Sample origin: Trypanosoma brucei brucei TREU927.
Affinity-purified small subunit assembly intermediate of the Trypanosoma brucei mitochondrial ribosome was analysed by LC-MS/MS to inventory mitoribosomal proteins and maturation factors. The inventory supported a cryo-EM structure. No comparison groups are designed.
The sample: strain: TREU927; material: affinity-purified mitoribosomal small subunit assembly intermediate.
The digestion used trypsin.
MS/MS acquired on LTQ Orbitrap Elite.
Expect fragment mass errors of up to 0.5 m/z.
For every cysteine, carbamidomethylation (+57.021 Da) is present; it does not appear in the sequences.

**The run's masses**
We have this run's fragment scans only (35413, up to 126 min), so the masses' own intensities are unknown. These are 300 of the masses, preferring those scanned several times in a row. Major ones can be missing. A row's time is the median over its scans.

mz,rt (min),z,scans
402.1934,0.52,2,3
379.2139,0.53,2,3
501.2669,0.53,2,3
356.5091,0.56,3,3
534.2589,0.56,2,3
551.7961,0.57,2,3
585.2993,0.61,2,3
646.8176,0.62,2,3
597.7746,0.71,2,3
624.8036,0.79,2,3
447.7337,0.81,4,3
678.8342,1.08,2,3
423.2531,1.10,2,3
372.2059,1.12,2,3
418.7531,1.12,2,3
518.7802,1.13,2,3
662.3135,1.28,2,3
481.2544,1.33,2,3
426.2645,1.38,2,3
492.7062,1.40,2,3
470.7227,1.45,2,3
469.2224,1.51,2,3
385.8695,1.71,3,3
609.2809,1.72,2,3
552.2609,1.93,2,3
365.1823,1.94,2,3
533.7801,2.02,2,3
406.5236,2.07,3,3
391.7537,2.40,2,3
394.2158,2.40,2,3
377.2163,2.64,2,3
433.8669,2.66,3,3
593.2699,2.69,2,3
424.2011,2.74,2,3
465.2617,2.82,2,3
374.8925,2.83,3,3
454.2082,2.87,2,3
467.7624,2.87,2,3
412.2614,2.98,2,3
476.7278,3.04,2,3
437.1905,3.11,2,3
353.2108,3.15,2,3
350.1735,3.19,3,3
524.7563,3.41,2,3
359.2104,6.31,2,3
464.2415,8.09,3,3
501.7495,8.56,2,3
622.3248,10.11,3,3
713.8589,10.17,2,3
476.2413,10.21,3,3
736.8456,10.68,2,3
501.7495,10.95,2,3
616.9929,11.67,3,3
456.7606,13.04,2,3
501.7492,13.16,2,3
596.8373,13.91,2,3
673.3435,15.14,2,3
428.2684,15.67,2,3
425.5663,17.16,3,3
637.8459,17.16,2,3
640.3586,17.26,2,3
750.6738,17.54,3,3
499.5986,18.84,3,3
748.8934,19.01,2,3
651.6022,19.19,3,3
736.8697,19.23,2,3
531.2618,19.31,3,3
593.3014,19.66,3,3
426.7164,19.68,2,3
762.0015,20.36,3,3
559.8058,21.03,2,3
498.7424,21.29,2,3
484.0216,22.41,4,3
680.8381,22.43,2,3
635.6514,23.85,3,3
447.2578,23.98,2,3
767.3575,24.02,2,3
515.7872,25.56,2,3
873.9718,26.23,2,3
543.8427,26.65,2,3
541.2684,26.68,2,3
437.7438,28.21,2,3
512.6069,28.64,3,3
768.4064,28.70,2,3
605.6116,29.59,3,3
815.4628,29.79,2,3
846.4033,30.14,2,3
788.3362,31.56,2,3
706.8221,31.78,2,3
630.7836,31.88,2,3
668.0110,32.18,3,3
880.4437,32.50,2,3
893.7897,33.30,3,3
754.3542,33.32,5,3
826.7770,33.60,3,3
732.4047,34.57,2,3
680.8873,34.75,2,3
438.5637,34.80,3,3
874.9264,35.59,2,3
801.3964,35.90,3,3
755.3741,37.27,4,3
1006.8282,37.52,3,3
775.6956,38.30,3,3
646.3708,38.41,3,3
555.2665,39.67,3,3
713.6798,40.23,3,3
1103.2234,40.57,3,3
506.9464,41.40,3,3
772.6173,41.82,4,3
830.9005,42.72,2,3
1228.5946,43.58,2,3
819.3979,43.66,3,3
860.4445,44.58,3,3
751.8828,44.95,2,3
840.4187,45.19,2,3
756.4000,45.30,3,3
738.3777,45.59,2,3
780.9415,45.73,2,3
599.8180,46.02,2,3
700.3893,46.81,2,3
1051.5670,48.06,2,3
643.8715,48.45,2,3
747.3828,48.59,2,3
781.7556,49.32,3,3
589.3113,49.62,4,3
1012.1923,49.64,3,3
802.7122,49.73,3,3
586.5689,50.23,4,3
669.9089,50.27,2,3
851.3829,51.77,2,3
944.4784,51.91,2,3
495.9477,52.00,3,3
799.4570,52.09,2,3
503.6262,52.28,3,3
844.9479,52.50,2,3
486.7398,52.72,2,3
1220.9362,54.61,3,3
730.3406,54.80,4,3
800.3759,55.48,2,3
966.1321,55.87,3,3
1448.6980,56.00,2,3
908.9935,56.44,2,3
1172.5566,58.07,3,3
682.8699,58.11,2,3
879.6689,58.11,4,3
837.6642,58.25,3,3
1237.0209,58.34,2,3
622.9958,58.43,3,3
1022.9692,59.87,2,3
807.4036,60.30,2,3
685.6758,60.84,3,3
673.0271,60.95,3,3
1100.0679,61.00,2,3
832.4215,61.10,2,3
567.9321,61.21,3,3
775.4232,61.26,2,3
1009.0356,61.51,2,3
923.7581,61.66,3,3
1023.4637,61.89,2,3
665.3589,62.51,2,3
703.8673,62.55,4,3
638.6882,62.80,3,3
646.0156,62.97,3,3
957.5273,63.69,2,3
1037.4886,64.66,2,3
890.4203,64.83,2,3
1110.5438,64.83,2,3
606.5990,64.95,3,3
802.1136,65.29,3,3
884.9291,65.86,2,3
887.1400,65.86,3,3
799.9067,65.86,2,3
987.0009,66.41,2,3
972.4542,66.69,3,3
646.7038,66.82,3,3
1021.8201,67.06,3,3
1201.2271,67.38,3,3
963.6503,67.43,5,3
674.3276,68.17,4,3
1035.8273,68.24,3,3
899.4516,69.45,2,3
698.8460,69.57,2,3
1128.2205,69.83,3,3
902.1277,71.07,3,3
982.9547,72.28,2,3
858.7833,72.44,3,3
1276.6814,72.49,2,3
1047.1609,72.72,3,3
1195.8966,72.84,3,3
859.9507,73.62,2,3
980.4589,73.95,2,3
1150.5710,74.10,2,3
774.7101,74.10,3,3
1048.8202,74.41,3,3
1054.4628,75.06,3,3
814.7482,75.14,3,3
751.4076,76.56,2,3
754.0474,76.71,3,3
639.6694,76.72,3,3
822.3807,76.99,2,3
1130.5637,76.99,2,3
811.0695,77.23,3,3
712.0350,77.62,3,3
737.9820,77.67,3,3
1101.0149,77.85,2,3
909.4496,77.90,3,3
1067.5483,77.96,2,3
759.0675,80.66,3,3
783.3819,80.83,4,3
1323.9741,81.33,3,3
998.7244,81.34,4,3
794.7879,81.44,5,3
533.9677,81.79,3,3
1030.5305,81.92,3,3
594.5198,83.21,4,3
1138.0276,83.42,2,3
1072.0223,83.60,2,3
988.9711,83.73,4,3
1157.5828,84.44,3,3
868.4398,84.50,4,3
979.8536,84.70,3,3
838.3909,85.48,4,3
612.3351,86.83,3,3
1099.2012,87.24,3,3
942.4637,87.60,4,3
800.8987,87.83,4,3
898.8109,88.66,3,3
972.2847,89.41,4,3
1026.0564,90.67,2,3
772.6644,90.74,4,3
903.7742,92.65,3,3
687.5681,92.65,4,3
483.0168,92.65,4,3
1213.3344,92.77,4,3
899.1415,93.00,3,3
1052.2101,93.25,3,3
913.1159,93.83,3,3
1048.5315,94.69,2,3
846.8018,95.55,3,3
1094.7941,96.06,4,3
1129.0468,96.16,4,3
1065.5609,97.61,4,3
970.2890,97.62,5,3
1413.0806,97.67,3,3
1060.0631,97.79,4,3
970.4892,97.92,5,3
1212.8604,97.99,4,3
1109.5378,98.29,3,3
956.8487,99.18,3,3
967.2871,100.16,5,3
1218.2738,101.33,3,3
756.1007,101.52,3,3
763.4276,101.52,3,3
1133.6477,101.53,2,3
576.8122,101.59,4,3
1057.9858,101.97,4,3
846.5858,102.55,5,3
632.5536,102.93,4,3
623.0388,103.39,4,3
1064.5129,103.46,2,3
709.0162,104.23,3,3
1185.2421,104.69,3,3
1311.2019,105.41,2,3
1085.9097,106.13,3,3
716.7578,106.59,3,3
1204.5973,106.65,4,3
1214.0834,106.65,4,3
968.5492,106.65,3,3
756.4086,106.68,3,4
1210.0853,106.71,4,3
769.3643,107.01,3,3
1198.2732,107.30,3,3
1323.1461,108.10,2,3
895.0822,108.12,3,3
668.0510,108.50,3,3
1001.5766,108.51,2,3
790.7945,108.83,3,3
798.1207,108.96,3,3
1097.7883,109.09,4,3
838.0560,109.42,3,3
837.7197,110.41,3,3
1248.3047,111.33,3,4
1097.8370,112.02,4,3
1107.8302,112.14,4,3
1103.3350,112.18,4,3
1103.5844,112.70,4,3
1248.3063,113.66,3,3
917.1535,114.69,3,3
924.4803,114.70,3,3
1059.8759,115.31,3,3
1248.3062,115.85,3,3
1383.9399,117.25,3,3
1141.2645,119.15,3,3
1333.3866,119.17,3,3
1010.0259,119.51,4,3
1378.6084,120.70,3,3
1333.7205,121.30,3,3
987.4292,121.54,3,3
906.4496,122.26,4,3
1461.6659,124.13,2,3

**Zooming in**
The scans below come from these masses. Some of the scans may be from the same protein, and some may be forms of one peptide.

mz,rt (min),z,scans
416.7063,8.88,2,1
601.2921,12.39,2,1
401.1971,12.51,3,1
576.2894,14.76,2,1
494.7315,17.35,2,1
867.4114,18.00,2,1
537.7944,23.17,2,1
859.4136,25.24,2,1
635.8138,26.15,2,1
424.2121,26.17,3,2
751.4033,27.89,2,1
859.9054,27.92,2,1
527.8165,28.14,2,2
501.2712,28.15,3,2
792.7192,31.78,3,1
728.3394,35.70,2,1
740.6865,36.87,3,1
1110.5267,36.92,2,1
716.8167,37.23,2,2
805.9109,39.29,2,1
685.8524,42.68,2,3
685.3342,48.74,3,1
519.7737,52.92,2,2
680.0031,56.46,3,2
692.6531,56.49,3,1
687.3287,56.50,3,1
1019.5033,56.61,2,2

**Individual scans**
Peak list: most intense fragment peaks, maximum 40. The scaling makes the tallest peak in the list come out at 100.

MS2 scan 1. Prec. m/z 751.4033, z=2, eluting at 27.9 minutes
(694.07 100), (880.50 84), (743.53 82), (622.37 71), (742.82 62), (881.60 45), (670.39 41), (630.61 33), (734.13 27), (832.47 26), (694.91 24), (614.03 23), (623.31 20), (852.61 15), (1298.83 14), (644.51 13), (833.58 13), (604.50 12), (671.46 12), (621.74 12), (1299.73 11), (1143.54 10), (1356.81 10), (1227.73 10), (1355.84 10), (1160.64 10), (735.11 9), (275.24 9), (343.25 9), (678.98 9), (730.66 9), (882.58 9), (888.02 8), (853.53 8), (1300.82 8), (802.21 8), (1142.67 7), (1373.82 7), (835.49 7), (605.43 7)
Marked peaks: 275.24 [y3+ +AGK], 622.37 [y6+ +PSY], 832.47 [y8+ +PI], 644.51 [y12++], 694.07 [y13++ +V], 670.39 [b6+], 880.50 [b8+ +PI], 1227.73 [b11+ +PSY], 1298.83 [b12+ +A], 1355.84 [b13+ +G], 742.82 [parent-H2O++], 623.31 [y6+ M+1], 671.46 [b6+ M+1], 833.58 [y8+ M+1], 881.60 [b8+ M+1], 1299.73 [b12+ M+1], 1356.81 [b13+ M+1]
Leading candidate: DVGRLEPIPSYAGK
Est. probability: 99%
Source protein: LysM domain-containing protein (Tb05.45E22.300, Q57Z45)

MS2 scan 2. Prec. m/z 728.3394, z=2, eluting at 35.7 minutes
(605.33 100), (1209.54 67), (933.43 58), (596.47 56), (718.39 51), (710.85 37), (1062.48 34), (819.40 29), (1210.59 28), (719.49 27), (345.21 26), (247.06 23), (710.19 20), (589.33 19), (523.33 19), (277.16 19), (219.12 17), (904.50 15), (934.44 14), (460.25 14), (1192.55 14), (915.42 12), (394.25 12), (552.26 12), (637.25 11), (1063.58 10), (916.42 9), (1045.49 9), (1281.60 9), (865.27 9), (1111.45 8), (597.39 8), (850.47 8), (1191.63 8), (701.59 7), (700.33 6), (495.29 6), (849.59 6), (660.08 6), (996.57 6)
Marked peaks: 345.21 [y3+ +GIR], 460.25 [y4+ +D], 589.33 [y5+ +E], 718.39 [y6+ +E], 819.40 [y7+ +T], 933.43 [y8+ +N], 1062.48 [y9+ +E], 1209.54 [y10+ +F], 605.33 [y10++], 247.06 [b2+ +FV], 394.25 [b3+ +F], 523.33 [b4+ +E], 637.25 [b5+ +N], 996.57 [b8+ +TEE], 1111.45 [b9+ +D], 1281.60 [b11+ +GI], 700.33 [y6-H2O+], 915.42 [y8-H2O+], 1045.49 [y9-NH3+], 1191.63 [y10-H2O+], 1192.55 [y10-NH3+], 596.47 [y10-H2O++], 850.47 [b7-NH3+], 219.12 [a2+], 495.29 [a4+], 934.44 [y8+ M+1], 1063.58 [y9+ M+1], 1210.59 [y10+ M+1]
Leading candidate: FVFENTEEDGIR
Est. probability: 99%
Source protein: LysM domain-containing protein (Tb05.45E22.300, Q57Z45)

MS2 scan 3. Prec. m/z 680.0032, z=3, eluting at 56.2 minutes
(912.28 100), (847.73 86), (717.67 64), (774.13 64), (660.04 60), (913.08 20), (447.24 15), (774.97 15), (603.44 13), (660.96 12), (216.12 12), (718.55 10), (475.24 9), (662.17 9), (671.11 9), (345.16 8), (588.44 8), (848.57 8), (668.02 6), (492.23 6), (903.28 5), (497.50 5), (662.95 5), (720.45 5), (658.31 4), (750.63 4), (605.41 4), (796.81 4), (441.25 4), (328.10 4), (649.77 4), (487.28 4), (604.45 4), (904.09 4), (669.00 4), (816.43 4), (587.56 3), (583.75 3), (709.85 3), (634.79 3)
Marked peaks: 603.44 [y5+], 497.50 [y8++ +DKF], 660.04 [y11++ +PID], 717.67 [y12++ +D], 774.13 [y13++ +I], 847.73 [y14++ +F], 912.28 [y15++ +E], 216.12 [b2+ +TN], 345.16 [b3+ +E], 492.23 [b4+ +F], 605.41 [b5+ +I], 720.45 [b6+ +D], 328.10 [b3-NH3+], 475.24 [b4-NH3+], 604.45 [y5+ M+1]
Leading candidate: TNEFIDPIDDKFPMSIR
Est. probability: 99%
Source protein: LysM domain-containing protein (Tb05.45E22.300, Q57Z45)

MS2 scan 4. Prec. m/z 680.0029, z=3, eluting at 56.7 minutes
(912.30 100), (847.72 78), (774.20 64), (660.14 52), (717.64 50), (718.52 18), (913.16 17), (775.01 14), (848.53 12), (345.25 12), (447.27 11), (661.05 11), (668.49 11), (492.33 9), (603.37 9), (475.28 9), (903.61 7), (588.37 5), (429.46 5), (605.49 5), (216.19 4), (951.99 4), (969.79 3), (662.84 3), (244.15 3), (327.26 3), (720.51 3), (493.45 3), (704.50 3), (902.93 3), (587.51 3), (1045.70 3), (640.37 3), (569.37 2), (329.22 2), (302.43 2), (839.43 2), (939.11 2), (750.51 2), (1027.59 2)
Same precursor as scan 3. Recurring here: scan 3's b5+, b6+, y5+, y11++, y12++, y13++, y14++ and y15++.
Marked peaks: 603.37 [y5+], 302.43 [y5++], 750.51 [y6+ +F], 660.14 [y11++], 717.64 [y12++ +D], 774.20 [y13++ +I], 847.72 [y14++ +F], 912.30 [y15++ +E], 216.19 [b2+ +TN], 345.25 [b3+ +E], 492.33 [b4+ +F], 605.49 [b5+ +I], 720.51 [b6+ +D], 1045.70 [b9+ +PID], 327.26 [b3-H2O+], 475.28 [b4-NH3+], 588.37 [b5-NH3+], 1027.59 [b9-H2O+], 493.45 [b4+ M+1]
Leading candidate: TNEFIDPIDDKFPMSIR
Est. probability: 99%
Source protein: LysM domain-containing protein (Tb05.45E22.300, Q57Z45)

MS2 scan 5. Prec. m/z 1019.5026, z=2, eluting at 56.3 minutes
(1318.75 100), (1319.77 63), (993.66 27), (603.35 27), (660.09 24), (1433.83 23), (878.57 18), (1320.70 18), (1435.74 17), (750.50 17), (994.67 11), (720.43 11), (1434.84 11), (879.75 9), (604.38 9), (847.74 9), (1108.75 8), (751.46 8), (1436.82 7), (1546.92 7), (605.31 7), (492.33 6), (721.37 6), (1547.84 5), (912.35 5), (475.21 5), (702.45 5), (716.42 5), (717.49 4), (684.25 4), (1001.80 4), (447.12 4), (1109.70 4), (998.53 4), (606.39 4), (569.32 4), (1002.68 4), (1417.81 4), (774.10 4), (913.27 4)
Same neutral mass as scan 3, at another charge and at about the same time. The peaks in common include that scan's b4+, b6+, y5+, y11++, y13++ and y14++.
Marked peaks: 603.35 [y5+], 750.50 [y6+ +F], 878.57 [y7+ +K], 993.66 [y8+ +D], 1108.75 [y9+ +D], 1318.75 [y11+ +PI], 660.09 [y11++], 1433.83 [y12+ +D], 1546.92 [y13+ +I], 774.10 [y13++], 847.74 [y14++ +F], 492.33 [b4+], 720.43 [b6+ +ID], 1435.74 [b12+], 475.21 [b4-NH3+], 702.45 [b6-H2O+], 1417.81 [b12-H2O+], 604.38 [y5+ M+1], 721.37 [b6+ M+1], 751.46 [y6+ M+1], 879.75 [y7+ M+1], 994.67 [y8+ M+1], 1109.70 [y9+ M+1], 1319.77 [y11+ M+1], 1434.84 [y12+ M+1], 1436.82 [b12+ M+1], 1547.84 [y13+ M+1]
Leading candidate: TNEFIDPIDDKFPMSIR
Est. probability: 99%
Source protein: LysM domain-containing protein (Tb05.45E22.300, Q57Z45)

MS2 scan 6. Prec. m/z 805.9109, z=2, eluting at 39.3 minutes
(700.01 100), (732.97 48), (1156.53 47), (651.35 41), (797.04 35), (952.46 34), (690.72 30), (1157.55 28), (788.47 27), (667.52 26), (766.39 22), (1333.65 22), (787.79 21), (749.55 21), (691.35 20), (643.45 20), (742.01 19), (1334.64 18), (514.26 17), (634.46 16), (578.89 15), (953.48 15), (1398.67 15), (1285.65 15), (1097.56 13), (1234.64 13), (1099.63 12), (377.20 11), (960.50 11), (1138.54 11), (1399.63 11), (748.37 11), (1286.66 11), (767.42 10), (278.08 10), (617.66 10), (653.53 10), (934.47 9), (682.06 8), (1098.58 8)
Marked peaks: 278.08 [y2+ +MK], 377.20 [y3+ +V], 514.26 [y4+ +H], 651.35 [y5+ +H], 766.39 [y6+ +D], 952.46 [y7+ +W], 1099.63 [y8+ +F], 1156.53 [y9+ +G], 578.89 [y9++], 1285.65 [y10+ +E], 643.45 [y10++], 1398.67 [y11+ +L], 700.01 [y11++], 749.55 [y12++ +V], 960.50 [b8+], 1097.56 [b9+ +H], 1234.64 [b10+ +H], 1333.65 [b11+ +V], 667.52 [b11++], 732.97 [b12++ +M], 748.37 [y6-H2O+], 934.47 [y7-H2O+], 1138.54 [y9-H2O+], 634.46 [y10-H2O++ or y5-NH3+], 797.04 [parent-H2O++], 767.42 [y6+ M+1], 953.48 [y7+ M+1], 1098.58 [b9+ M+1], 1157.55 [y9+ M+1], 1286.66 [y10+ M+1], 1334.64 [b11+ M+1], 1399.63 [y11+ M+1]
Leading candidate: IVLEGFWDHHVMK
Est. probability: 99%
Source protein: LysM domain-containing protein (Tb05.45E22.300, Q57Z45)

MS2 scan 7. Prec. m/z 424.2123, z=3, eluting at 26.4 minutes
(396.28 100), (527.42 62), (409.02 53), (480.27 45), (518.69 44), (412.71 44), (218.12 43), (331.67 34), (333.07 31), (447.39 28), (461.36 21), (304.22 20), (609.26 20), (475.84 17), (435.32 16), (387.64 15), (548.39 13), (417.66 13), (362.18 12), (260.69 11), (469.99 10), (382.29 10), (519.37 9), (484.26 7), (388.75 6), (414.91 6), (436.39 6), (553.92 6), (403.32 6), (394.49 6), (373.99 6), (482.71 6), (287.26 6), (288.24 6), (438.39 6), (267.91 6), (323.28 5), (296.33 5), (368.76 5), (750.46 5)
Marked peaks: 218.12 [y2+ +AK], 333.07 [y3+ +D], 480.27 [y4+ +F], 609.26 [y5+ +E], 362.18 [y6++ +N], 484.26 [y8++ +PF], 304.22 [b2+ +FR], 548.39 [b4+ +PF], 331.67 [b5++ +N], 396.28 [b6++ +E], 469.99 [b7++ +F], 527.42 [b8++ +D], 387.64 [b6-NH3++ or b6-H2O++]
Leading candidate: FRPFNEFDAK
Est. probability: 99%
Source protein: LysM domain-containing protein (Tb05.45E22.300, Q57Z45)

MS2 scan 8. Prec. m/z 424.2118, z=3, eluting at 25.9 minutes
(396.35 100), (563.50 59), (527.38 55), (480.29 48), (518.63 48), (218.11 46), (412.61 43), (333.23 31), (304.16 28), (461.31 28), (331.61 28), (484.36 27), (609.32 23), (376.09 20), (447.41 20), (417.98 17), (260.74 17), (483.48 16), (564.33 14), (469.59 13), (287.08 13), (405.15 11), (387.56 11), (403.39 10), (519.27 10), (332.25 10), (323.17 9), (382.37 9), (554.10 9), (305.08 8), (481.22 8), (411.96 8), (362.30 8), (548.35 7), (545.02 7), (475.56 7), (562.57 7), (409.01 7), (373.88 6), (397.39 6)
Same precursor as scan 7. Shared peaks include scan 7's b6++, b8++, y2+, y3+, y4+, y5+, y6++ and y8++.
Marked peaks: 218.11 [y2+ +AK], 333.23 [y3+ +D], 480.29 [y4+ +F], 609.32 [y5+ +E], 362.30 [y6++ +N], 484.36 [y8++ +PF], 304.16 [b2+ +FR], 548.35 [b4+ +PF], 331.61 [b5++ +N], 396.35 [b6++ +E], 527.38 [b8++ +FD], 481.22 [y4+ M+1]
Leading candidate: FRPFNEFDAK
Est. probability: 99%
Source protein: LysM domain-containing protein (Tb05.45E22.300, Q57Z45)

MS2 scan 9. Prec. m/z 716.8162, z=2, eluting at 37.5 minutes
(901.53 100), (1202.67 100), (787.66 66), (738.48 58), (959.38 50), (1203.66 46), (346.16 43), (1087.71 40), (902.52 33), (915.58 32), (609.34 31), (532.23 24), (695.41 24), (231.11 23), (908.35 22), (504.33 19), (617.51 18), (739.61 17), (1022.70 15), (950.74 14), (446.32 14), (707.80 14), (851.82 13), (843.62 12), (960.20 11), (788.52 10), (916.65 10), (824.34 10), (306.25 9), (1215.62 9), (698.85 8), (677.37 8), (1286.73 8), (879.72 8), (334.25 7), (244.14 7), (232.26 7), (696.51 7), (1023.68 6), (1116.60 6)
Marked peaks: 446.32 [y4+], 609.34 [y5+ +Y], 738.48 [y6+ +E], 901.53 [y7+ +Y], 1087.71 [y8+ +W], 1202.67 [y9+ +D], 231.11 [b2+ +TE], 346.16 [b3+ +D], 532.23 [b4+ +W], 695.41 [b5+ +Y], 824.34 [b6+ +E], 1116.60 [b8+ +YE], 1215.62 [b9+ +V], 1286.73 [b10+ +A], 677.37 [b5-H2O+], 504.33 [a4+], 707.80 [parent-H2O++], 696.51 [b5+ M+1], 739.61 [y6+ M+1], 902.52 [y7+ M+1], 1203.66 [y9+ M+1]
Leading candidate: TEDWYEYEVAK
Est. probability: 99%
Source protein: LysM domain-containing protein (Tb05.45E22.300, Q57Z45)

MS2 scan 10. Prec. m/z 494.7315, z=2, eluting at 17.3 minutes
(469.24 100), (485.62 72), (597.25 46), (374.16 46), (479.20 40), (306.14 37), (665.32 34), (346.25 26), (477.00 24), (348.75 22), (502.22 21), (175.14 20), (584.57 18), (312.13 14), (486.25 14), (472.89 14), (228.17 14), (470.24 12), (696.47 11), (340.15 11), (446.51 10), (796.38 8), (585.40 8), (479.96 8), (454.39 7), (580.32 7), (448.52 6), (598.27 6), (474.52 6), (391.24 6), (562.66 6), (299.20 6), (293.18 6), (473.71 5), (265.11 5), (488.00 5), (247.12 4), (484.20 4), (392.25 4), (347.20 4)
Marked peaks: 175.14 [y1+ +R], 306.14 [y2+ +M], 469.24 [y3+ +Y], 597.25 [y4+ +Q], 299.20 [y4++], 696.47 [y5+ +V], 348.75 [y5++], 293.18 [b2+ +EY], 580.32 [y4-NH3+], 374.16 [b3-H2O+], 502.22 [b4-H2O+], 665.32 [b5-H2O+], 796.38 [b6-H2O+], 265.11 [a2+], 485.62 [parent-H2O++], 470.24 [y3+ M+1], 598.27 [y4+ M+1]
Leading candidate: EYVQYMR
Est. probability: 85%
Source protein: LysM domain-containing protein (Tb05.45E22.300, Q57Z45)

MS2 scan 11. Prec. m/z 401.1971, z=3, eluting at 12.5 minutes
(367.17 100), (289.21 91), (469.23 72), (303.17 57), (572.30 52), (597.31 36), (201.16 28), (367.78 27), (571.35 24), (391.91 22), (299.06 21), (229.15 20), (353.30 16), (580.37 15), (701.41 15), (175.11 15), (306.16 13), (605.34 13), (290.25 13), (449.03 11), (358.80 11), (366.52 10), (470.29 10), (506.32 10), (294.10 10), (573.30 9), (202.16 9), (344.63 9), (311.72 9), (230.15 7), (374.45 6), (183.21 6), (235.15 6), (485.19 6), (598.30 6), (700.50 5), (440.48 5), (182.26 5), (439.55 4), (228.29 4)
Against scan 10, this peptide measures about 213.12 Da heavier. Shared peaks include that scan's y1+, y2+, y3+, y4+ and y4++. Shifted by that mass: scan 10's b2+ to 506.32 (b4+ here).
Marked peaks: 175.11 [y1+ +R], 306.16 [y2+ +M], 469.23 [y3+ +Y], 235.15 [y3++], 597.31 [y4+ +Q], 299.06 [y4++], 506.32 [b4+], 605.34 [b5+ +V], 303.17 [b5++], 367.17 [b6++ +Q], 449.03 [b7++ +Y], 470.29 [y3+ M+1], 598.30 [y4+ M+1]
Leading candidate: GREYVQYMR
Est. probability: 99%
Source protein: LysM domain-containing protein (Tb05.45E22.300, Q57Z45)

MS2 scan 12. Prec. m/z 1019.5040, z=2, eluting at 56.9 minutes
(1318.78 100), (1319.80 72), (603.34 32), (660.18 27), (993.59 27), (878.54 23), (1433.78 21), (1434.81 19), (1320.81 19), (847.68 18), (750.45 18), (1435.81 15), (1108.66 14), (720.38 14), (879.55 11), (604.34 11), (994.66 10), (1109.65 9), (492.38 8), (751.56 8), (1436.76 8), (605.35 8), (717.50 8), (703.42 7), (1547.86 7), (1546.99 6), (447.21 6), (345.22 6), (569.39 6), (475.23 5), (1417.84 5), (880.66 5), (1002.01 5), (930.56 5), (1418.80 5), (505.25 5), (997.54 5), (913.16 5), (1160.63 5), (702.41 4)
The same precursor as scan 5. Shared peaks include scan 5's y7+, y8+, y9+, y11+, y11++, y12+, y13+ and y14++.
Marked peaks: 603.34 [y5+], 750.45 [y6+ +F], 878.54 [y7+ +K], 993.59 [y8+ +D], 1108.66 [y9+ +D], 1318.78 [y11+ +PI], 660.18 [y11++], 1433.78 [y12+ +D], 717.50 [y12++], 1546.99 [y13+ +I], 847.68 [y14++ +F], 345.22 [b3+ +TNE], 492.38 [b4+ +F], 605.35 [b5+ +I], 720.38 [b6+ +D], 930.56 [b8+ +PI], 1160.63 [b10+ +DD], 475.23 [b4-NH3+], 702.41 [b6-H2O+], 703.42 [b6-NH3+], 1417.84 [b12-H2O+], 604.34 [y5+ M+1], 751.56 [y6+ M+1], 879.55 [y7+ M+1], 994.66 [y8+ M+1], 1109.65 [y9+ M+1], 1319.80 [y11+ M+1], 1434.81 [y12+ M+1], 1547.86 [y13+ M+1]
Leading candidate: TNEFIDPIDDKFPMSIR
Est. probability: 99%
Source protein: LysM domain-containing protein (Tb05.45E22.300, Q57Z45)

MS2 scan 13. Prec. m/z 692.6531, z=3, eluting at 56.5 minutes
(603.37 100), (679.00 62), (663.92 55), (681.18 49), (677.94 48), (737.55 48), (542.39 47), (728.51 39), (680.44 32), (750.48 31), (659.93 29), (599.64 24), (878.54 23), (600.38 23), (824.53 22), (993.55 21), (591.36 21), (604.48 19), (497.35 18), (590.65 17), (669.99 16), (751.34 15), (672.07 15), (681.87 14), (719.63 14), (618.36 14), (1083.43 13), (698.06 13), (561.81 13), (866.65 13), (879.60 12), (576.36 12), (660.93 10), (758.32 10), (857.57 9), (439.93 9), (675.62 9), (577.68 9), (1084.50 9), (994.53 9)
Marked peaks: 603.37 [y5+], 750.48 [y6+ +F], 878.54 [y7+ +K], 439.93 [y7++], 993.55 [y8+ +D], 497.35 [y8++], 659.93 [y11++ +PID], 866.65 [y14++ +FID(+37.95)], 758.32 [b6+], 1083.43 [b9+ +PID], 542.39 [b9++], 599.64 [b10++ +D], 663.92 [b11++ +K], 737.55 [b12++ +F], 728.51 [b12-H2O++], 604.48 [y5+ M+1], 751.34 [y6+ M+1], 879.60 [y7+ M+1], 994.53 [y8+ M+1], 1084.50 [b9+ M+1]
Leading candidate: TNEFIDPIDDKFPMSIR and a calcium ion in place of two protons (+37.947 Da), position not fixed by the fragments
Est. probability: 40%
Source protein: LysM domain-containing protein (Tb05.45E22.300, Q57Z45), if the peptide is right

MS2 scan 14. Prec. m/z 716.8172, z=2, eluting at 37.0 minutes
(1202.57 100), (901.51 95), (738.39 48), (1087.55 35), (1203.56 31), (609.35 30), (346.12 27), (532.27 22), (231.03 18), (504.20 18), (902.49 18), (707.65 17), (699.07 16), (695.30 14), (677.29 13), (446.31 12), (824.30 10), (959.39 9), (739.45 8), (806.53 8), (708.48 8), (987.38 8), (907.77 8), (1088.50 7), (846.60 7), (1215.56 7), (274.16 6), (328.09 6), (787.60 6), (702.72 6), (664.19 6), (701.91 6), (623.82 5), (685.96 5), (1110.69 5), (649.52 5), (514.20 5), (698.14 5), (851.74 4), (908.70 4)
The same precursor as scan 9 and at about the same time. Shared peaks include that scan's b6+, b9+, y4+, y5+, y6+, y7+, y8+ and y9+.
Marked peaks: 446.31 [y4+], 609.35 [y5+ +Y], 738.39 [y6+ +E], 901.51 [y7+ +Y], 1087.55 [y8+ +W], 1202.57 [y9+ +D], 231.03 [b2+ +TE], 346.12 [b3+ +D], 532.27 [b4+ +W], 695.30 [b5+ +Y], 824.30 [b6+ +E], 987.38 [b7+ +Y], 1215.56 [b9+ +EV], 328.09 [b3-H2O+], 514.20 [b4-H2O+], 677.29 [b5-H2O+], 504.20 [a4+], 959.39 [a7+], 707.65 [parent-H2O++], 739.45 [y6+ M+1], 902.49 [y7+ M+1], 1203.56 [y9+ M+1]
Leading candidate: TEDWYEYEVAK
Est. probability: 99%
Source protein: LysM domain-containing protein (Tb05.45E22.300, Q57Z45)

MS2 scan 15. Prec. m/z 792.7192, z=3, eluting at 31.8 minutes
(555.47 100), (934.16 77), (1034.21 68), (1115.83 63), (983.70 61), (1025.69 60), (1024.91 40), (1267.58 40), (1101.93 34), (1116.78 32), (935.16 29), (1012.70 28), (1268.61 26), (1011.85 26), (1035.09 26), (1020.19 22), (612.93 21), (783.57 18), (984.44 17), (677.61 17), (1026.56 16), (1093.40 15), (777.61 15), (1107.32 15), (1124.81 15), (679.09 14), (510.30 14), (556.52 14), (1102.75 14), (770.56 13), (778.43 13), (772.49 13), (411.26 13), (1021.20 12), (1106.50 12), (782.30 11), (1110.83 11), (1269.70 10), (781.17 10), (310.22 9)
Marked peaks: 310.22 [y2+ +YK], 411.26 [y3+ +T], 510.30 [y4+ +V], 555.47 [y10++], 612.93 [y11++ +D], 677.61 [y12++ +E], 1110.83 [y19++], 1267.58 [b10+], 934.16 [b16++], 983.70 [b17++ +V], 1034.21 [b18++ +T], 1115.83 [b19++ +Y], 1024.91 [b18-H2O++], 1106.50 [b19-H2O++], 783.57 [y7+ or y14-H2O++], 1268.61 [b10+ M+1]
Leading candidate: RFVFENTEEDGIRGSEVTYK
Est. probability: 99%
Source protein: LysM domain-containing protein (Tb05.45E22.300, Q57Z45)

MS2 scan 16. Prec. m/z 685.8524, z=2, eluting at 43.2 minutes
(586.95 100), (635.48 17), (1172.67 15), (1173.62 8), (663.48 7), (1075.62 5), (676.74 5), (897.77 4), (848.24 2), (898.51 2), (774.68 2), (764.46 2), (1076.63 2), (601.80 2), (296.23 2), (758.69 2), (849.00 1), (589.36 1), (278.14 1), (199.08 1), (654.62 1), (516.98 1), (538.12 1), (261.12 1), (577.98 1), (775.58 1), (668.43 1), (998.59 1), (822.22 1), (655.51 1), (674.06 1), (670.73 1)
Marked peaks: 635.48 [y5+], 1075.62 [y9+], 1172.67 [y10+ +P], 586.95 [y10++], 296.23 [b3+ +TPP], 589.36 [b6-H2O+], 676.74 [parent-H2O++], 1076.63 [y9+ M+1], 1173.62 [y10+ M+1]
Leading candidate: TPPPTLETIMDR
Est. probability: 90%
Source protein: LysM domain-containing protein (Tb05.45E22.300, Q57Z45)

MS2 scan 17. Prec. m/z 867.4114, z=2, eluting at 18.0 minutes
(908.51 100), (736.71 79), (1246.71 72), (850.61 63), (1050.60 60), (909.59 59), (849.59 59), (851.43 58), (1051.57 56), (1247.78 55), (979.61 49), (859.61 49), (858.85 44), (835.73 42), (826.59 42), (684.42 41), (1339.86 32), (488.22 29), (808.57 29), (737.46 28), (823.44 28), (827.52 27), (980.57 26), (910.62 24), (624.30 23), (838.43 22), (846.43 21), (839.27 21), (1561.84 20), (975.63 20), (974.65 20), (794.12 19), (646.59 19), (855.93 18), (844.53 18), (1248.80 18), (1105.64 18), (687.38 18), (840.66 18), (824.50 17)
Marked peaks: 908.51 [y8+], 979.61 [y9+ +A], 1050.60 [y10+ +A], 1246.71 [y12+ +PV], 736.71 [y15++ +GPA], 794.12 [y16++ +D], 488.22 [b5+], 684.42 [b7+ +PV], 826.59 [b9+ +AA], 737.46 [b8-H2O+], 808.57 [b9-H2O+], 858.85 [parent-H2O++], 827.52 [b9+ M+1], 909.59 [y8+ M+1], 980.57 [y9+ M+1], 1247.78 [y12+ M+1]
Leading candidate: FDGPAPVAAPQSM(+15.99)NSTK
Est. probability: 90%
Source protein: LysM domain-containing protein (Tb05.45E22.300, Q57Z45)

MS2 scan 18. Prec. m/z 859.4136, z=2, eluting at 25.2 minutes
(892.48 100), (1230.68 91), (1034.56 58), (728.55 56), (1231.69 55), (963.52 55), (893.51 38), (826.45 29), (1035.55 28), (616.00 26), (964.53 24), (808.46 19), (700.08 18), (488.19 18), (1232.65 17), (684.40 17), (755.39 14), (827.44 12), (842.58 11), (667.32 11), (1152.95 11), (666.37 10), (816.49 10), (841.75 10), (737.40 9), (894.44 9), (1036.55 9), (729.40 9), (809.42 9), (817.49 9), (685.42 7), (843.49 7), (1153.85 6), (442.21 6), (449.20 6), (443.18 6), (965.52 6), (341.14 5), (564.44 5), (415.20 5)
Compared with scan 17, this peptide measures about 16.00 Da lighter. The peaks in common include scan 17's b5+, b7+ and b9+. Shifted by that mass, divided by the ion's charge: scan 17's y8+ to 892.48, y9+ to 963.52, y10+ to 1034.56, y12+ to 1230.68, y15++ to 728.55.
Marked peaks: 449.20 [y4+], 667.32 [y6+ +SM], 892.48 [y8+ +PQ], 963.52 [y9+ +A], 1034.56 [y10+ +A], 1230.68 [y12+ +PV], 616.00 [y12++], 700.08 [y14++ +PA], 728.55 [y15++ +G], 488.19 [b5+], 684.40 [b7+ +PV], 755.39 [b8+ +A], 826.45 [b9+ +A], 666.37 [b7-H2O+], 737.40 [b8-H2O+], 808.46 [b9-H2O+], 685.42 [b7+ M+1], 809.42 [b9-H2O+ M+1], 827.44 [b9+ M+1], 893.51 [y8+ M+1], 964.53 [y9+ M+1], 1035.55 [y10+ M+1], 1231.69 [y12+ M+1]
Leading candidate: FDGPAPVAAPQSMNSTK
Est. probability: 99%
Source protein: LysM domain-containing protein (Tb05.45E22.300, Q57Z45)

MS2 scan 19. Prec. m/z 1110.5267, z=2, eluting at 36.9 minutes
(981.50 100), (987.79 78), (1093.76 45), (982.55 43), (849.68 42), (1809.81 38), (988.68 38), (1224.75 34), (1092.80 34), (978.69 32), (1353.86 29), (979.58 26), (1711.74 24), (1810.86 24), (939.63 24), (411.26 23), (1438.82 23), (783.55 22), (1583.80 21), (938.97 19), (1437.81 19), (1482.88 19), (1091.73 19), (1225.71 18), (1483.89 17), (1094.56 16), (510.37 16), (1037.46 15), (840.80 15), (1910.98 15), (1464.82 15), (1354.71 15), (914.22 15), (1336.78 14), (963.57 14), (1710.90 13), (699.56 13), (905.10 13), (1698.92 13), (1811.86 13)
Compared with scan 2, this peptide measures about 764.37 Da heavier. Moved by the same mass, divided by the ion's charge: that scan's y4+ to 1224.75 (y11+ here), y5+ to 1353.86 (y12+ here), y6+ to 1482.88 (y13+ here), y7+ to 1583.80 (y14+ here), y10++ to 987.79 (y17++ here).
Marked peaks: 411.26 [y3+ +TYK], 510.37 [y4+ +V], 783.55 [y7+ +GSE], 939.63 [y8+ +R], 1224.75 [y11+ +DGI], 1353.86 [y12+ +E], 1482.88 [y13+ +E], 1583.80 [y14+ +T], 849.68 [y15++ +N], 914.22 [y16++ +E], 987.79 [y17++ +F], 1437.81 [b12+], 1710.90 [b15+ +GSE], 1910.98 [b17+ +VT], 1091.73 [y10-H2O+], 1336.78 [y12-NH3+], 1464.82 [y13-H2O+], 905.10 [y16-H2O++], 978.69 [y17-H2O++ or b8-H2O+], 1037.46 [y18++ or b18++], 1225.71 [y11+ M+1], 1354.71 [y12+ M+1], 1483.89 [y13+ M+1]
Leading candidate: FVFENTEEDGIRGSEVTYK
Est. probability: 99%
Source protein: LysM domain-containing protein (Tb05.45E22.300, Q57Z45)

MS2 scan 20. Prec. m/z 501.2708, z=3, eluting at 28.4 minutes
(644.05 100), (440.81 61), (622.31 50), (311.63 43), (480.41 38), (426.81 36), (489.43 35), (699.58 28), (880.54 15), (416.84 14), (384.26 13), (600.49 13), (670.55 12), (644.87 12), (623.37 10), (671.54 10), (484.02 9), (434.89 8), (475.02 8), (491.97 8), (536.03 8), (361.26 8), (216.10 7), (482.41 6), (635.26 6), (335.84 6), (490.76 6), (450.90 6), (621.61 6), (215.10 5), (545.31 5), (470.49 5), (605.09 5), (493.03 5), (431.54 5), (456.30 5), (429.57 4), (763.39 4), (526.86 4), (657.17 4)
Same neutral mass as scan 1, at another charge. The peaks in common include scan 1's b6+, b8+, y6+ and y12++.
Marked peaks: 622.31 [y6+], 311.63 [y6++], 416.84 [y8++ +PI], 644.05 [y12++], 215.10 [b2+ +DV], 670.55 [b6+], 335.84 [b6++], 384.26 [b7++ +P], 880.54 [b8+ +I], 440.81 [b8++], 489.43 [b9++ +P], 480.41 [b9-H2O++], 623.37 [y6+ M+1]
Leading candidate: DVGRLEPIPSYAGK
Est. probability: 90%
Source protein: LysM domain-containing protein (Tb05.45E22.300, Q57Z45)

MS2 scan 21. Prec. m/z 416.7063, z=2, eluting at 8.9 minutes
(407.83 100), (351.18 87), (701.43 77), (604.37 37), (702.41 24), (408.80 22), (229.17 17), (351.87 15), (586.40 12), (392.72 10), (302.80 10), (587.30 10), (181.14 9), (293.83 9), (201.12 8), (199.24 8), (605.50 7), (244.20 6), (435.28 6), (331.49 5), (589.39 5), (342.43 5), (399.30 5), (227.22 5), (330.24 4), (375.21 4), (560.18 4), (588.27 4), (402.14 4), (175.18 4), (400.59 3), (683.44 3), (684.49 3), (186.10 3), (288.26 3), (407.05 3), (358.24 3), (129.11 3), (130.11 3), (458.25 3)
Marked peaks: 244.20 [y2+ +PK], 375.21 [y3+ +M], 604.37 [y5+ +TQ], 302.80 [y5++], 701.43 [y6+ +P], 351.18 [y6++], 229.17 [b2+ +MP], 330.24 [b3+ +T], 458.25 [b4+ +Q], 589.39 [b5+ +M], 129.11 [y1-H2O+], 227.22 [y2-NH3+], 358.24 [y3-NH3+], 586.40 [y5-H2O+], 293.83 [y5-H2O++], 683.44 [y6-H2O+], 201.12 [a2+], 407.83 [parent-H2O++], 605.50 [y5+ M+1], 702.41 [y6+ M+1]
Leading candidate: MPTQMPK
Est. probability: 99%
Source protein: LysM domain-containing protein (Tb05.45E22.300, Q57Z45)

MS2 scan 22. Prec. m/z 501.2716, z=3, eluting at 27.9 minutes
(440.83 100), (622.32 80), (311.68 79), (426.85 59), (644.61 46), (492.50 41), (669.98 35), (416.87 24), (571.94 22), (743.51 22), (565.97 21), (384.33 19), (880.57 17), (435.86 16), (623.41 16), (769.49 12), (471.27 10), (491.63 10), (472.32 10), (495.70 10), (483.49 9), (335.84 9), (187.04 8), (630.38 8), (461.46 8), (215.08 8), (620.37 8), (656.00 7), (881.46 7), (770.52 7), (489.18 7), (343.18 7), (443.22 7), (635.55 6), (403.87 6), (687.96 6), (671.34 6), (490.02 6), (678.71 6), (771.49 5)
Same neutral mass as scan 1, at another charge and at about the same time. The peaks in common include scan 1's b8+, y6+ and y12++.
Marked peaks: 622.32 [y6+], 311.68 [y6++], 416.87 [y8++ +PI], 644.61 [y12++], 215.08 [b2+ +DV], 335.84 [b6++], 384.33 [b7++ +P], 880.57 [b8+ +I], 440.83 [b8++], 489.18 [b9++ +P], 635.55 [y12-H2O++], 187.04 [a2+ or y2-NH3+], 495.70 [parent-H2O+++], 623.41 [y6+ M+1], 881.46 [b8+ M+1]
Leading candidate: DVGRLEPIPSYAGK
Est. probability: 90%
Source protein: LysM domain-containing protein (Tb05.45E22.300, Q57Z45)

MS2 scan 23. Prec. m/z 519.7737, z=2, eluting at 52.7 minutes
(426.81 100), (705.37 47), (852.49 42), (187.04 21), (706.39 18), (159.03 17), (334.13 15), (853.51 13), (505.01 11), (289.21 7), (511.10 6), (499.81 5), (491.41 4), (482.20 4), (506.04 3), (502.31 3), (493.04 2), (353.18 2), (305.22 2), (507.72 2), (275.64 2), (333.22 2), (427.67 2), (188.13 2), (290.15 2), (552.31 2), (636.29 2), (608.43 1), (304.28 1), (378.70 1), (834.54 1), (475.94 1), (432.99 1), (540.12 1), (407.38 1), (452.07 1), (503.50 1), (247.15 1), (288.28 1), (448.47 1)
Marked peaks: 705.37 [y5+], 852.49 [y6+ +F], 426.81 [y6++], 187.04 [b2+ +SV], 334.13 [b3+ +F], 706.39 [b6+ +PFQ], 853.51 [y6+ M+1]
Leading candidate: SVFPFQWK
Est. probability: 85%
Source protein: LysM domain-containing protein (Tb05.45E22.300, Q57Z45)

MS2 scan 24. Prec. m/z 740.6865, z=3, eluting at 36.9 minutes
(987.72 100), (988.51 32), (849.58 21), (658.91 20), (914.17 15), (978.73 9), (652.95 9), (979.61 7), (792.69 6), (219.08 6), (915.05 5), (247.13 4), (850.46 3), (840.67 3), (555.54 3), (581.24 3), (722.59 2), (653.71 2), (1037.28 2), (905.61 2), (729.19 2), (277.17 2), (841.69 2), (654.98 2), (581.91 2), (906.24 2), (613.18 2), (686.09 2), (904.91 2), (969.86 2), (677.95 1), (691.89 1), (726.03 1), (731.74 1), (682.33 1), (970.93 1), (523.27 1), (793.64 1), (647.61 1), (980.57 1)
Same neutral mass as scan 19, in a different charge state and at about the same time. The peaks in common include scan 19's y15++, y16++ and y17++.
Marked peaks: 555.54 [y10++], 792.69 [y14++], 849.58 [y15++ +N], 914.17 [y16++ +E], 987.72 [y17++ +F], 658.91 [y17+++], 247.13 [b2+ +FV], 978.73 [y17-H2O++], 652.95 [y17-H2O+++], 219.08 [a2+]
Leading candidate: FVFENTEEDGIRGSEVTYK
Est. probability: 99%
Source protein: LysM domain-containing protein (Tb05.45E22.300, Q57Z45)

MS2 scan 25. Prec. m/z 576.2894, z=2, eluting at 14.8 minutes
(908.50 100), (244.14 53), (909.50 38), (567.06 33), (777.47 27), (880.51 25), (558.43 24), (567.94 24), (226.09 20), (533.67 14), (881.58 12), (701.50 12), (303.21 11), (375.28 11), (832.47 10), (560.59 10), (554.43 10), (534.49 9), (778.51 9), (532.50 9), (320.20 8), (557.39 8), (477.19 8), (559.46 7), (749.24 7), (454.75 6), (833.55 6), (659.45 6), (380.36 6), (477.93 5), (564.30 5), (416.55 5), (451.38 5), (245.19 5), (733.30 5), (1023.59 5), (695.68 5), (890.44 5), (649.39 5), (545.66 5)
Compared with scan 21, the neutral mass is about 319.17 Da heavier. The peaks in common include that scan's y2+, y3+ and y6+. Moved by the same mass: scan 21's b3+ to 649.39 (b5+ here), b4+ to 777.47 (b6+ here), b5+ to 908.50 (b7+ here).
Marked peaks: 244.14 [y2+ +PK], 375.28 [y3+ +M], 701.50 [y6+ +PTQ], 832.47 [y7+ +M], 320.20 [b2+ +YR], 451.38 [b3+ +M], 649.39 [b5+ +PT], 777.47 [b6+ +Q], 908.50 [b7+ +M], 454.75 [b7++], 303.21 [b2-NH3+], 890.44 [b7-H2O+], 880.51 [a7+], 567.06 [parent-H2O++], 778.51 [b6+ M+1], 833.55 [y7+ M+1], 909.50 [b7+ M+1]
Leading candidate: YRMPTQMPK
Est. probability: 95%
Source protein: LysM domain-containing protein (Tb05.45E22.300, Q57Z45)

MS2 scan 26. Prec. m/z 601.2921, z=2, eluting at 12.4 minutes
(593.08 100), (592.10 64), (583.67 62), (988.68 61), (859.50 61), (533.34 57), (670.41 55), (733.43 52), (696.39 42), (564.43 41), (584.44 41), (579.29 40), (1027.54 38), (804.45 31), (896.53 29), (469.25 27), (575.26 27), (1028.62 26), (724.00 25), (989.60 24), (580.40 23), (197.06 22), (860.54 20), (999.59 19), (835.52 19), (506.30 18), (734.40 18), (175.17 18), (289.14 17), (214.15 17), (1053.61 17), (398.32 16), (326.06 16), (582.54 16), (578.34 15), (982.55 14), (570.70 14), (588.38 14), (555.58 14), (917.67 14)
The same neutral mass as scan 11, in a different charge state and at about the same time. Shared peaks include that scan's b4+, y1+ and y3+.
Marked peaks: 175.17 [y1+ +R], 469.25 [y3+ +YM], 696.39 [y5+ +VQ], 859.50 [y6+ +Y], 988.68 [y7+ +E], 214.15 [b2+ +GR], 506.30 [b4+ +EY], 733.43 [b6+ +VQ], 896.53 [b7+ +Y], 1027.54 [b8+ +M], 289.14 [y2-NH3+], 197.06 [b2-NH3+], 588.38 [b5-NH3+], 592.10 [parent-H2O++], 734.40 [b6+ M+1], 860.54 [y6+ M+1], 989.60 [y7+ M+1], 1028.62 [b8+ M+1]
Leading candidate: GREYVQYMR
Est. probability: 99%
Source protein: LysM domain-containing protein (Tb05.45E22.300, Q57Z45)

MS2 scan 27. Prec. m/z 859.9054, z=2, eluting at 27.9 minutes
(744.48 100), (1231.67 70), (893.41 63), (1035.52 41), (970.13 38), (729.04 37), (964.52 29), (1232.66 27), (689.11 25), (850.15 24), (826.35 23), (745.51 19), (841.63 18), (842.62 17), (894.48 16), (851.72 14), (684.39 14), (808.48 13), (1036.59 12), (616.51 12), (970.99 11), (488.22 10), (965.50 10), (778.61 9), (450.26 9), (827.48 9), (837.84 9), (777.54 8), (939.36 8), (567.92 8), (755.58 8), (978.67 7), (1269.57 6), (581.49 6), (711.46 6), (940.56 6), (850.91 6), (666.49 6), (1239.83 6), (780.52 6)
Compared with scan 18, this peptide measures about 0.98 Da heavier. Shared peaks include that scan's b5+, b7+, b8+, b9+ and y15++.
Marked peaks: 450.26 [y4+], 581.49 [y5+ +M], 893.41 [y8+ +PQS], 964.52 [y9+ +A], 1035.52 [y10+ +A], 567.92 [y11++ +V], 1231.67 [y12+ +P], 616.51 [y12++], 729.04 [y15++ +GPA], 488.22 [b5+], 684.39 [b7+ +PV], 755.58 [b8+ +A], 826.35 [b9+ +A], 1269.57 [b13+], 777.54 [y16-H2O++], 666.49 [b7-H2O+], 808.48 [b9-H2O+], 827.48 [b9+ M+1], 894.48 [y8+ M+1], 965.50 [y9+ M+1], 1036.59 [y10+ M+1], 1232.66 [y12+ M+1]
Leading candidate: FDGPAPVAAPQSMN(+0.98)STK
Est. probability: 90%
Source protein: LysM domain-containing protein (Tb05.45E22.300, Q57Z45)

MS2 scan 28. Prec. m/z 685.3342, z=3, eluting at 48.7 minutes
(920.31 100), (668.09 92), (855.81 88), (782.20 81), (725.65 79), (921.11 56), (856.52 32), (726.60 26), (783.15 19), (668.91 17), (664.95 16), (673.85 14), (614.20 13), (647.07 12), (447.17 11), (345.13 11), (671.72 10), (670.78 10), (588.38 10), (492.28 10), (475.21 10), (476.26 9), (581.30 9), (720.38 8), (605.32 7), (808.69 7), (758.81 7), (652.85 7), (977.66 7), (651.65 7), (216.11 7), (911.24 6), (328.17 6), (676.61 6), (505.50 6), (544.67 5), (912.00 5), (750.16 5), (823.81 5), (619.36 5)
Compared with scan 12, this peptide measures about 15.99 Da heavier. Shared peaks include scan 12's b3+, b4+, b5+ and b6+. Moved by the same mass, divided by the ion's charge: scan 12's y11++ to 668.09, y12++ to 725.65, y14++ to 855.81.
Marked peaks: 505.50 [y8++], 668.09 [y11++ +PID], 725.65 [y12++ +D], 782.20 [y13++ +I], 855.81 [y14++ +F], 920.31 [y15++ +E], 216.11 [b2+ +TN], 345.13 [b3+ +E], 492.28 [b4+ +F], 605.32 [b5+ +I], 720.38 [b6+ +D], 328.17 [b3-NH3+], 475.21 [b4-NH3+], 588.38 [b5-NH3+]
Leading candidate: TNEFIDPIDDKFPM(+15.99)SIR
Est. probability: 90%
Source protein: LysM domain-containing protein (Tb05.45E22.300, Q57Z45)

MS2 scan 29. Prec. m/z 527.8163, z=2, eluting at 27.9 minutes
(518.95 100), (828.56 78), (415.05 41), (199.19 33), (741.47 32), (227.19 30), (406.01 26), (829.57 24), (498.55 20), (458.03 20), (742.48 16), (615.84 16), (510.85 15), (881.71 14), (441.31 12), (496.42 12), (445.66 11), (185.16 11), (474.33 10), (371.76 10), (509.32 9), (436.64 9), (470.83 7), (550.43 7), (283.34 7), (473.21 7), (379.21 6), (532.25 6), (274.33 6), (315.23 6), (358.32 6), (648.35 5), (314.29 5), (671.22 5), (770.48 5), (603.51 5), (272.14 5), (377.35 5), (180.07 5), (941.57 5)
Marked peaks: 741.47 [y6+], 828.56 [y7+ +S], 415.05 [y7++], 941.57 [y8+ +L], 227.19 [b2+ +IL], 314.29 [b3+ +S], 406.01 [y7-H2O++], 199.19 [a2+], 496.42 [a5+], 518.95 [parent-H2O++], 742.48 [y6+ M+1], 829.57 [y7+ M+1]
Leading candidate: ILSPLEVQR
Est. probability: 85%
Source protein: LysM domain-containing protein (Tb05.45E22.300, Q57Z45)

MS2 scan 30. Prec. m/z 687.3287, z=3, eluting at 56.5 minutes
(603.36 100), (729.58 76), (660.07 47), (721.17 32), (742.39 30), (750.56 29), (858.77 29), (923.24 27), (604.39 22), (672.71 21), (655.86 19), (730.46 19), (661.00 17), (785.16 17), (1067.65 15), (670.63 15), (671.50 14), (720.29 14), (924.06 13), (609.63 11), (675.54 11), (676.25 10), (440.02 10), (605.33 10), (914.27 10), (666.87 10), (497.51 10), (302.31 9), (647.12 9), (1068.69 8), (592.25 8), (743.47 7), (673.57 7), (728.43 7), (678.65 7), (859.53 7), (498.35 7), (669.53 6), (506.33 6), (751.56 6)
Relative to scan 12, the neutral mass is about 21.97 Da heavier. Recurring here: scan 12's y5+, y6+ and y11++. Moved by the same mass, divided by the ion's charge: that scan's b6+ to 742.39, y12++ to 728.43, y14++ to 858.77.
Marked peaks: 506.33 [y4+], 603.36 [y5+ +P], 302.31 [y5++], 750.56 [y6+ +F], 440.02 [y7++ +K], 497.51 [y8++ +D], 660.07 [y11++ +PID], 728.43 [y12++ +D(+21.98)], 785.16 [y13++ +I], 858.77 [y14++ +F], 923.24 [y15++ +E], 742.39 [b6+], 1067.65 [b9+ +PID], 655.86 [b11++ +DK], 729.58 [b12++ +F], 604.39 [y5+ M+1], 743.47 [b6+ M+1], 751.56 [y6+ M+1], 1068.69 [b9+ M+1]
Leading candidate: TNEFIDPIDDKFPMSIR and a sodium ion in place of a proton (+21.982 Da), position not fixed by the fragments
Est. probability: 90%
Source protein: LysM domain-containing protein (Tb05.45E22.300, Q57Z45)

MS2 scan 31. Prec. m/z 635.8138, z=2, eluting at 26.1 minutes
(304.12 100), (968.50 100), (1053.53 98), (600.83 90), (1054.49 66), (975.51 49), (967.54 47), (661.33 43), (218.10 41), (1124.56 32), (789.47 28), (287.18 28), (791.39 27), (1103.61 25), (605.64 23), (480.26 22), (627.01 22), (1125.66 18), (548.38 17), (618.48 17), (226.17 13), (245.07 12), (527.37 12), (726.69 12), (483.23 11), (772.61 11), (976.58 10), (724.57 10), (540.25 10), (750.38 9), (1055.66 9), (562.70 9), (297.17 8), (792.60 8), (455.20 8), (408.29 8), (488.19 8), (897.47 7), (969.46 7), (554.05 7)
Same neutral mass as scan 8, in a different charge state and at about the same time. Recurring here: scan 8's b2+, b4+, b8++, y2+ and y4+.
Marked peaks: 218.10 [y2+ +AK], 480.26 [y4+ +FD], 967.54 [y8+], 304.12 [b2+ +FR], 548.38 [b4+ +PF], 791.39 [b6+ +NE], 1053.53 [b8+ +FD], 527.37 [b8++], 1124.56 [b9+ +A], 287.18 [b2-NH3+], 562.70 [b9++ or y9++], 627.01 [parent-H2O++], 1054.49 [b8+ M+1], 1125.66 [b9+ M+1]
Leading candidate: FRPFNEFDAK
Est. probability: 99%
Source protein: LysM domain-containing protein (Tb05.45E22.300, Q57Z45)

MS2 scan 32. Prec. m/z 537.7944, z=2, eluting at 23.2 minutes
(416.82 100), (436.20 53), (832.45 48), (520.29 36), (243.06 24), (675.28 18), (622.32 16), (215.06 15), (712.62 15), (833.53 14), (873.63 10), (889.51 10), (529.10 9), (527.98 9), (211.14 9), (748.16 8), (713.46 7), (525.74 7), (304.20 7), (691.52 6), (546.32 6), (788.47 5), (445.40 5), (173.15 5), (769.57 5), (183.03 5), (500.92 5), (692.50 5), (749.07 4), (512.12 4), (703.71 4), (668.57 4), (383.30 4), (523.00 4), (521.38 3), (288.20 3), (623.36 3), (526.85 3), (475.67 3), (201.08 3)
Marked peaks: 622.32 [y6+], 832.45 [y8+ +PI], 416.82 [y8++], 243.06 [b2+ +LE], 215.06 [a2+], 529.10 [parent-H2O++], 623.36 [y6+ M+1], 833.53 [y8+ M+1]
Leading candidate: LEPIPSYAGK
Est. probability: 35%
Source protein: LysM domain-containing protein (Tb05.45E22.300, Q57Z45), if the peptide is right

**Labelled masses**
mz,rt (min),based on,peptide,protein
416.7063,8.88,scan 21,MPTQMPK,Tb05.45E22.300
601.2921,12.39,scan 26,GREYVQYMR,Tb05.45E22.300
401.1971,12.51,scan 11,GREYVQYMR,Tb05.45E22.300
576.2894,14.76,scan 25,YRMPTQMPK,Tb05.45E22.300
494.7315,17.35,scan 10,EYVQYMR,Tb05.45E22.300
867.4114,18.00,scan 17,FDGPAPVAAPQSM(+15.99)NSTK,Tb05.45E22.300
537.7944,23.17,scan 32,LEPIPSYAGK (only a guess),"Tb05.45E22.300, if the peptide is right"
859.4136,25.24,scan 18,FDGPAPVAAPQSMNSTK,Tb05.45E22.300
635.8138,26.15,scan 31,FRPFNEFDAK,Tb05.45E22.300
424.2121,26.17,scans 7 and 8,FRPFNEFDAK,Tb05.45E22.300
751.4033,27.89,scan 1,DVGRLEPIPSYAGK,Tb05.45E22.300
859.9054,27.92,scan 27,FDGPAPVAAPQSMN(+0.98)STK,Tb05.45E22.300
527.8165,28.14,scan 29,ILSPLEVQR,Tb05.45E22.300
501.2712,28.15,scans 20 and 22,DVGRLEPIPSYAGK,Tb05.45E22.300
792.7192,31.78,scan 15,RFVFENTEEDGIRGSEVTYK,Tb05.45E22.300
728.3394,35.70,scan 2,FVFENTEEDGIR,Tb05.45E22.300
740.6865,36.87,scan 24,FVFENTEEDGIRGSEVTYK,Tb05.45E22.300
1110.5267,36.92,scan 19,FVFENTEEDGIRGSEVTYK,Tb05.45E22.300
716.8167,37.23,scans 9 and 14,TEDWYEYEVAK,Tb05.45E22.300
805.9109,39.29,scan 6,IVLEGFWDHHVMK,Tb05.45E22.300
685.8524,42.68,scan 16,TPPPTLETIMDR,Tb05.45E22.300
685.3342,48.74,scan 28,TNEFIDPIDDKFPM(+15.99)SIR,Tb05.45E22.300
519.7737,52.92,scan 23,SVFPFQWK,Tb05.45E22.300
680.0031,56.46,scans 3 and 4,TNEFIDPIDDKFPMSIR,Tb05.45E22.300
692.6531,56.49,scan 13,TNEFIDPIDDKFPMSIR with a calcium ion in place of two protons (+37.947 Da) (unlocalised) (only a guess),"Tb05.45E22.300, if the peptide is right"
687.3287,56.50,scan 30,"TNEFIDPIDDKFPMSIR plus a sodium ion in place of a proton (+21.982 Da), site not determined",Tb05.45E22.300
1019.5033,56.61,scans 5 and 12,TNEFIDPIDDKFPMSIR,Tb05.45E22.300

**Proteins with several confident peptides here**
- Scans 1, 2, 3, 4, 5, 6, 7, 8, 9, 10, 11, 12, 14, 15, 16, 17, 18, 19, 20, 21, 22, 23, 24, 25, 26, 27, 28, 29, 30 and 31: 16 peptides of LysM domain-containing protein (Tb05.45E22.300, Q57Z45). These scans cover residues 15-57, 101-119, 154-165, 176-198, 204-222 and 227-259 of its 817 residues. Scans 13 and 32 may belong here too.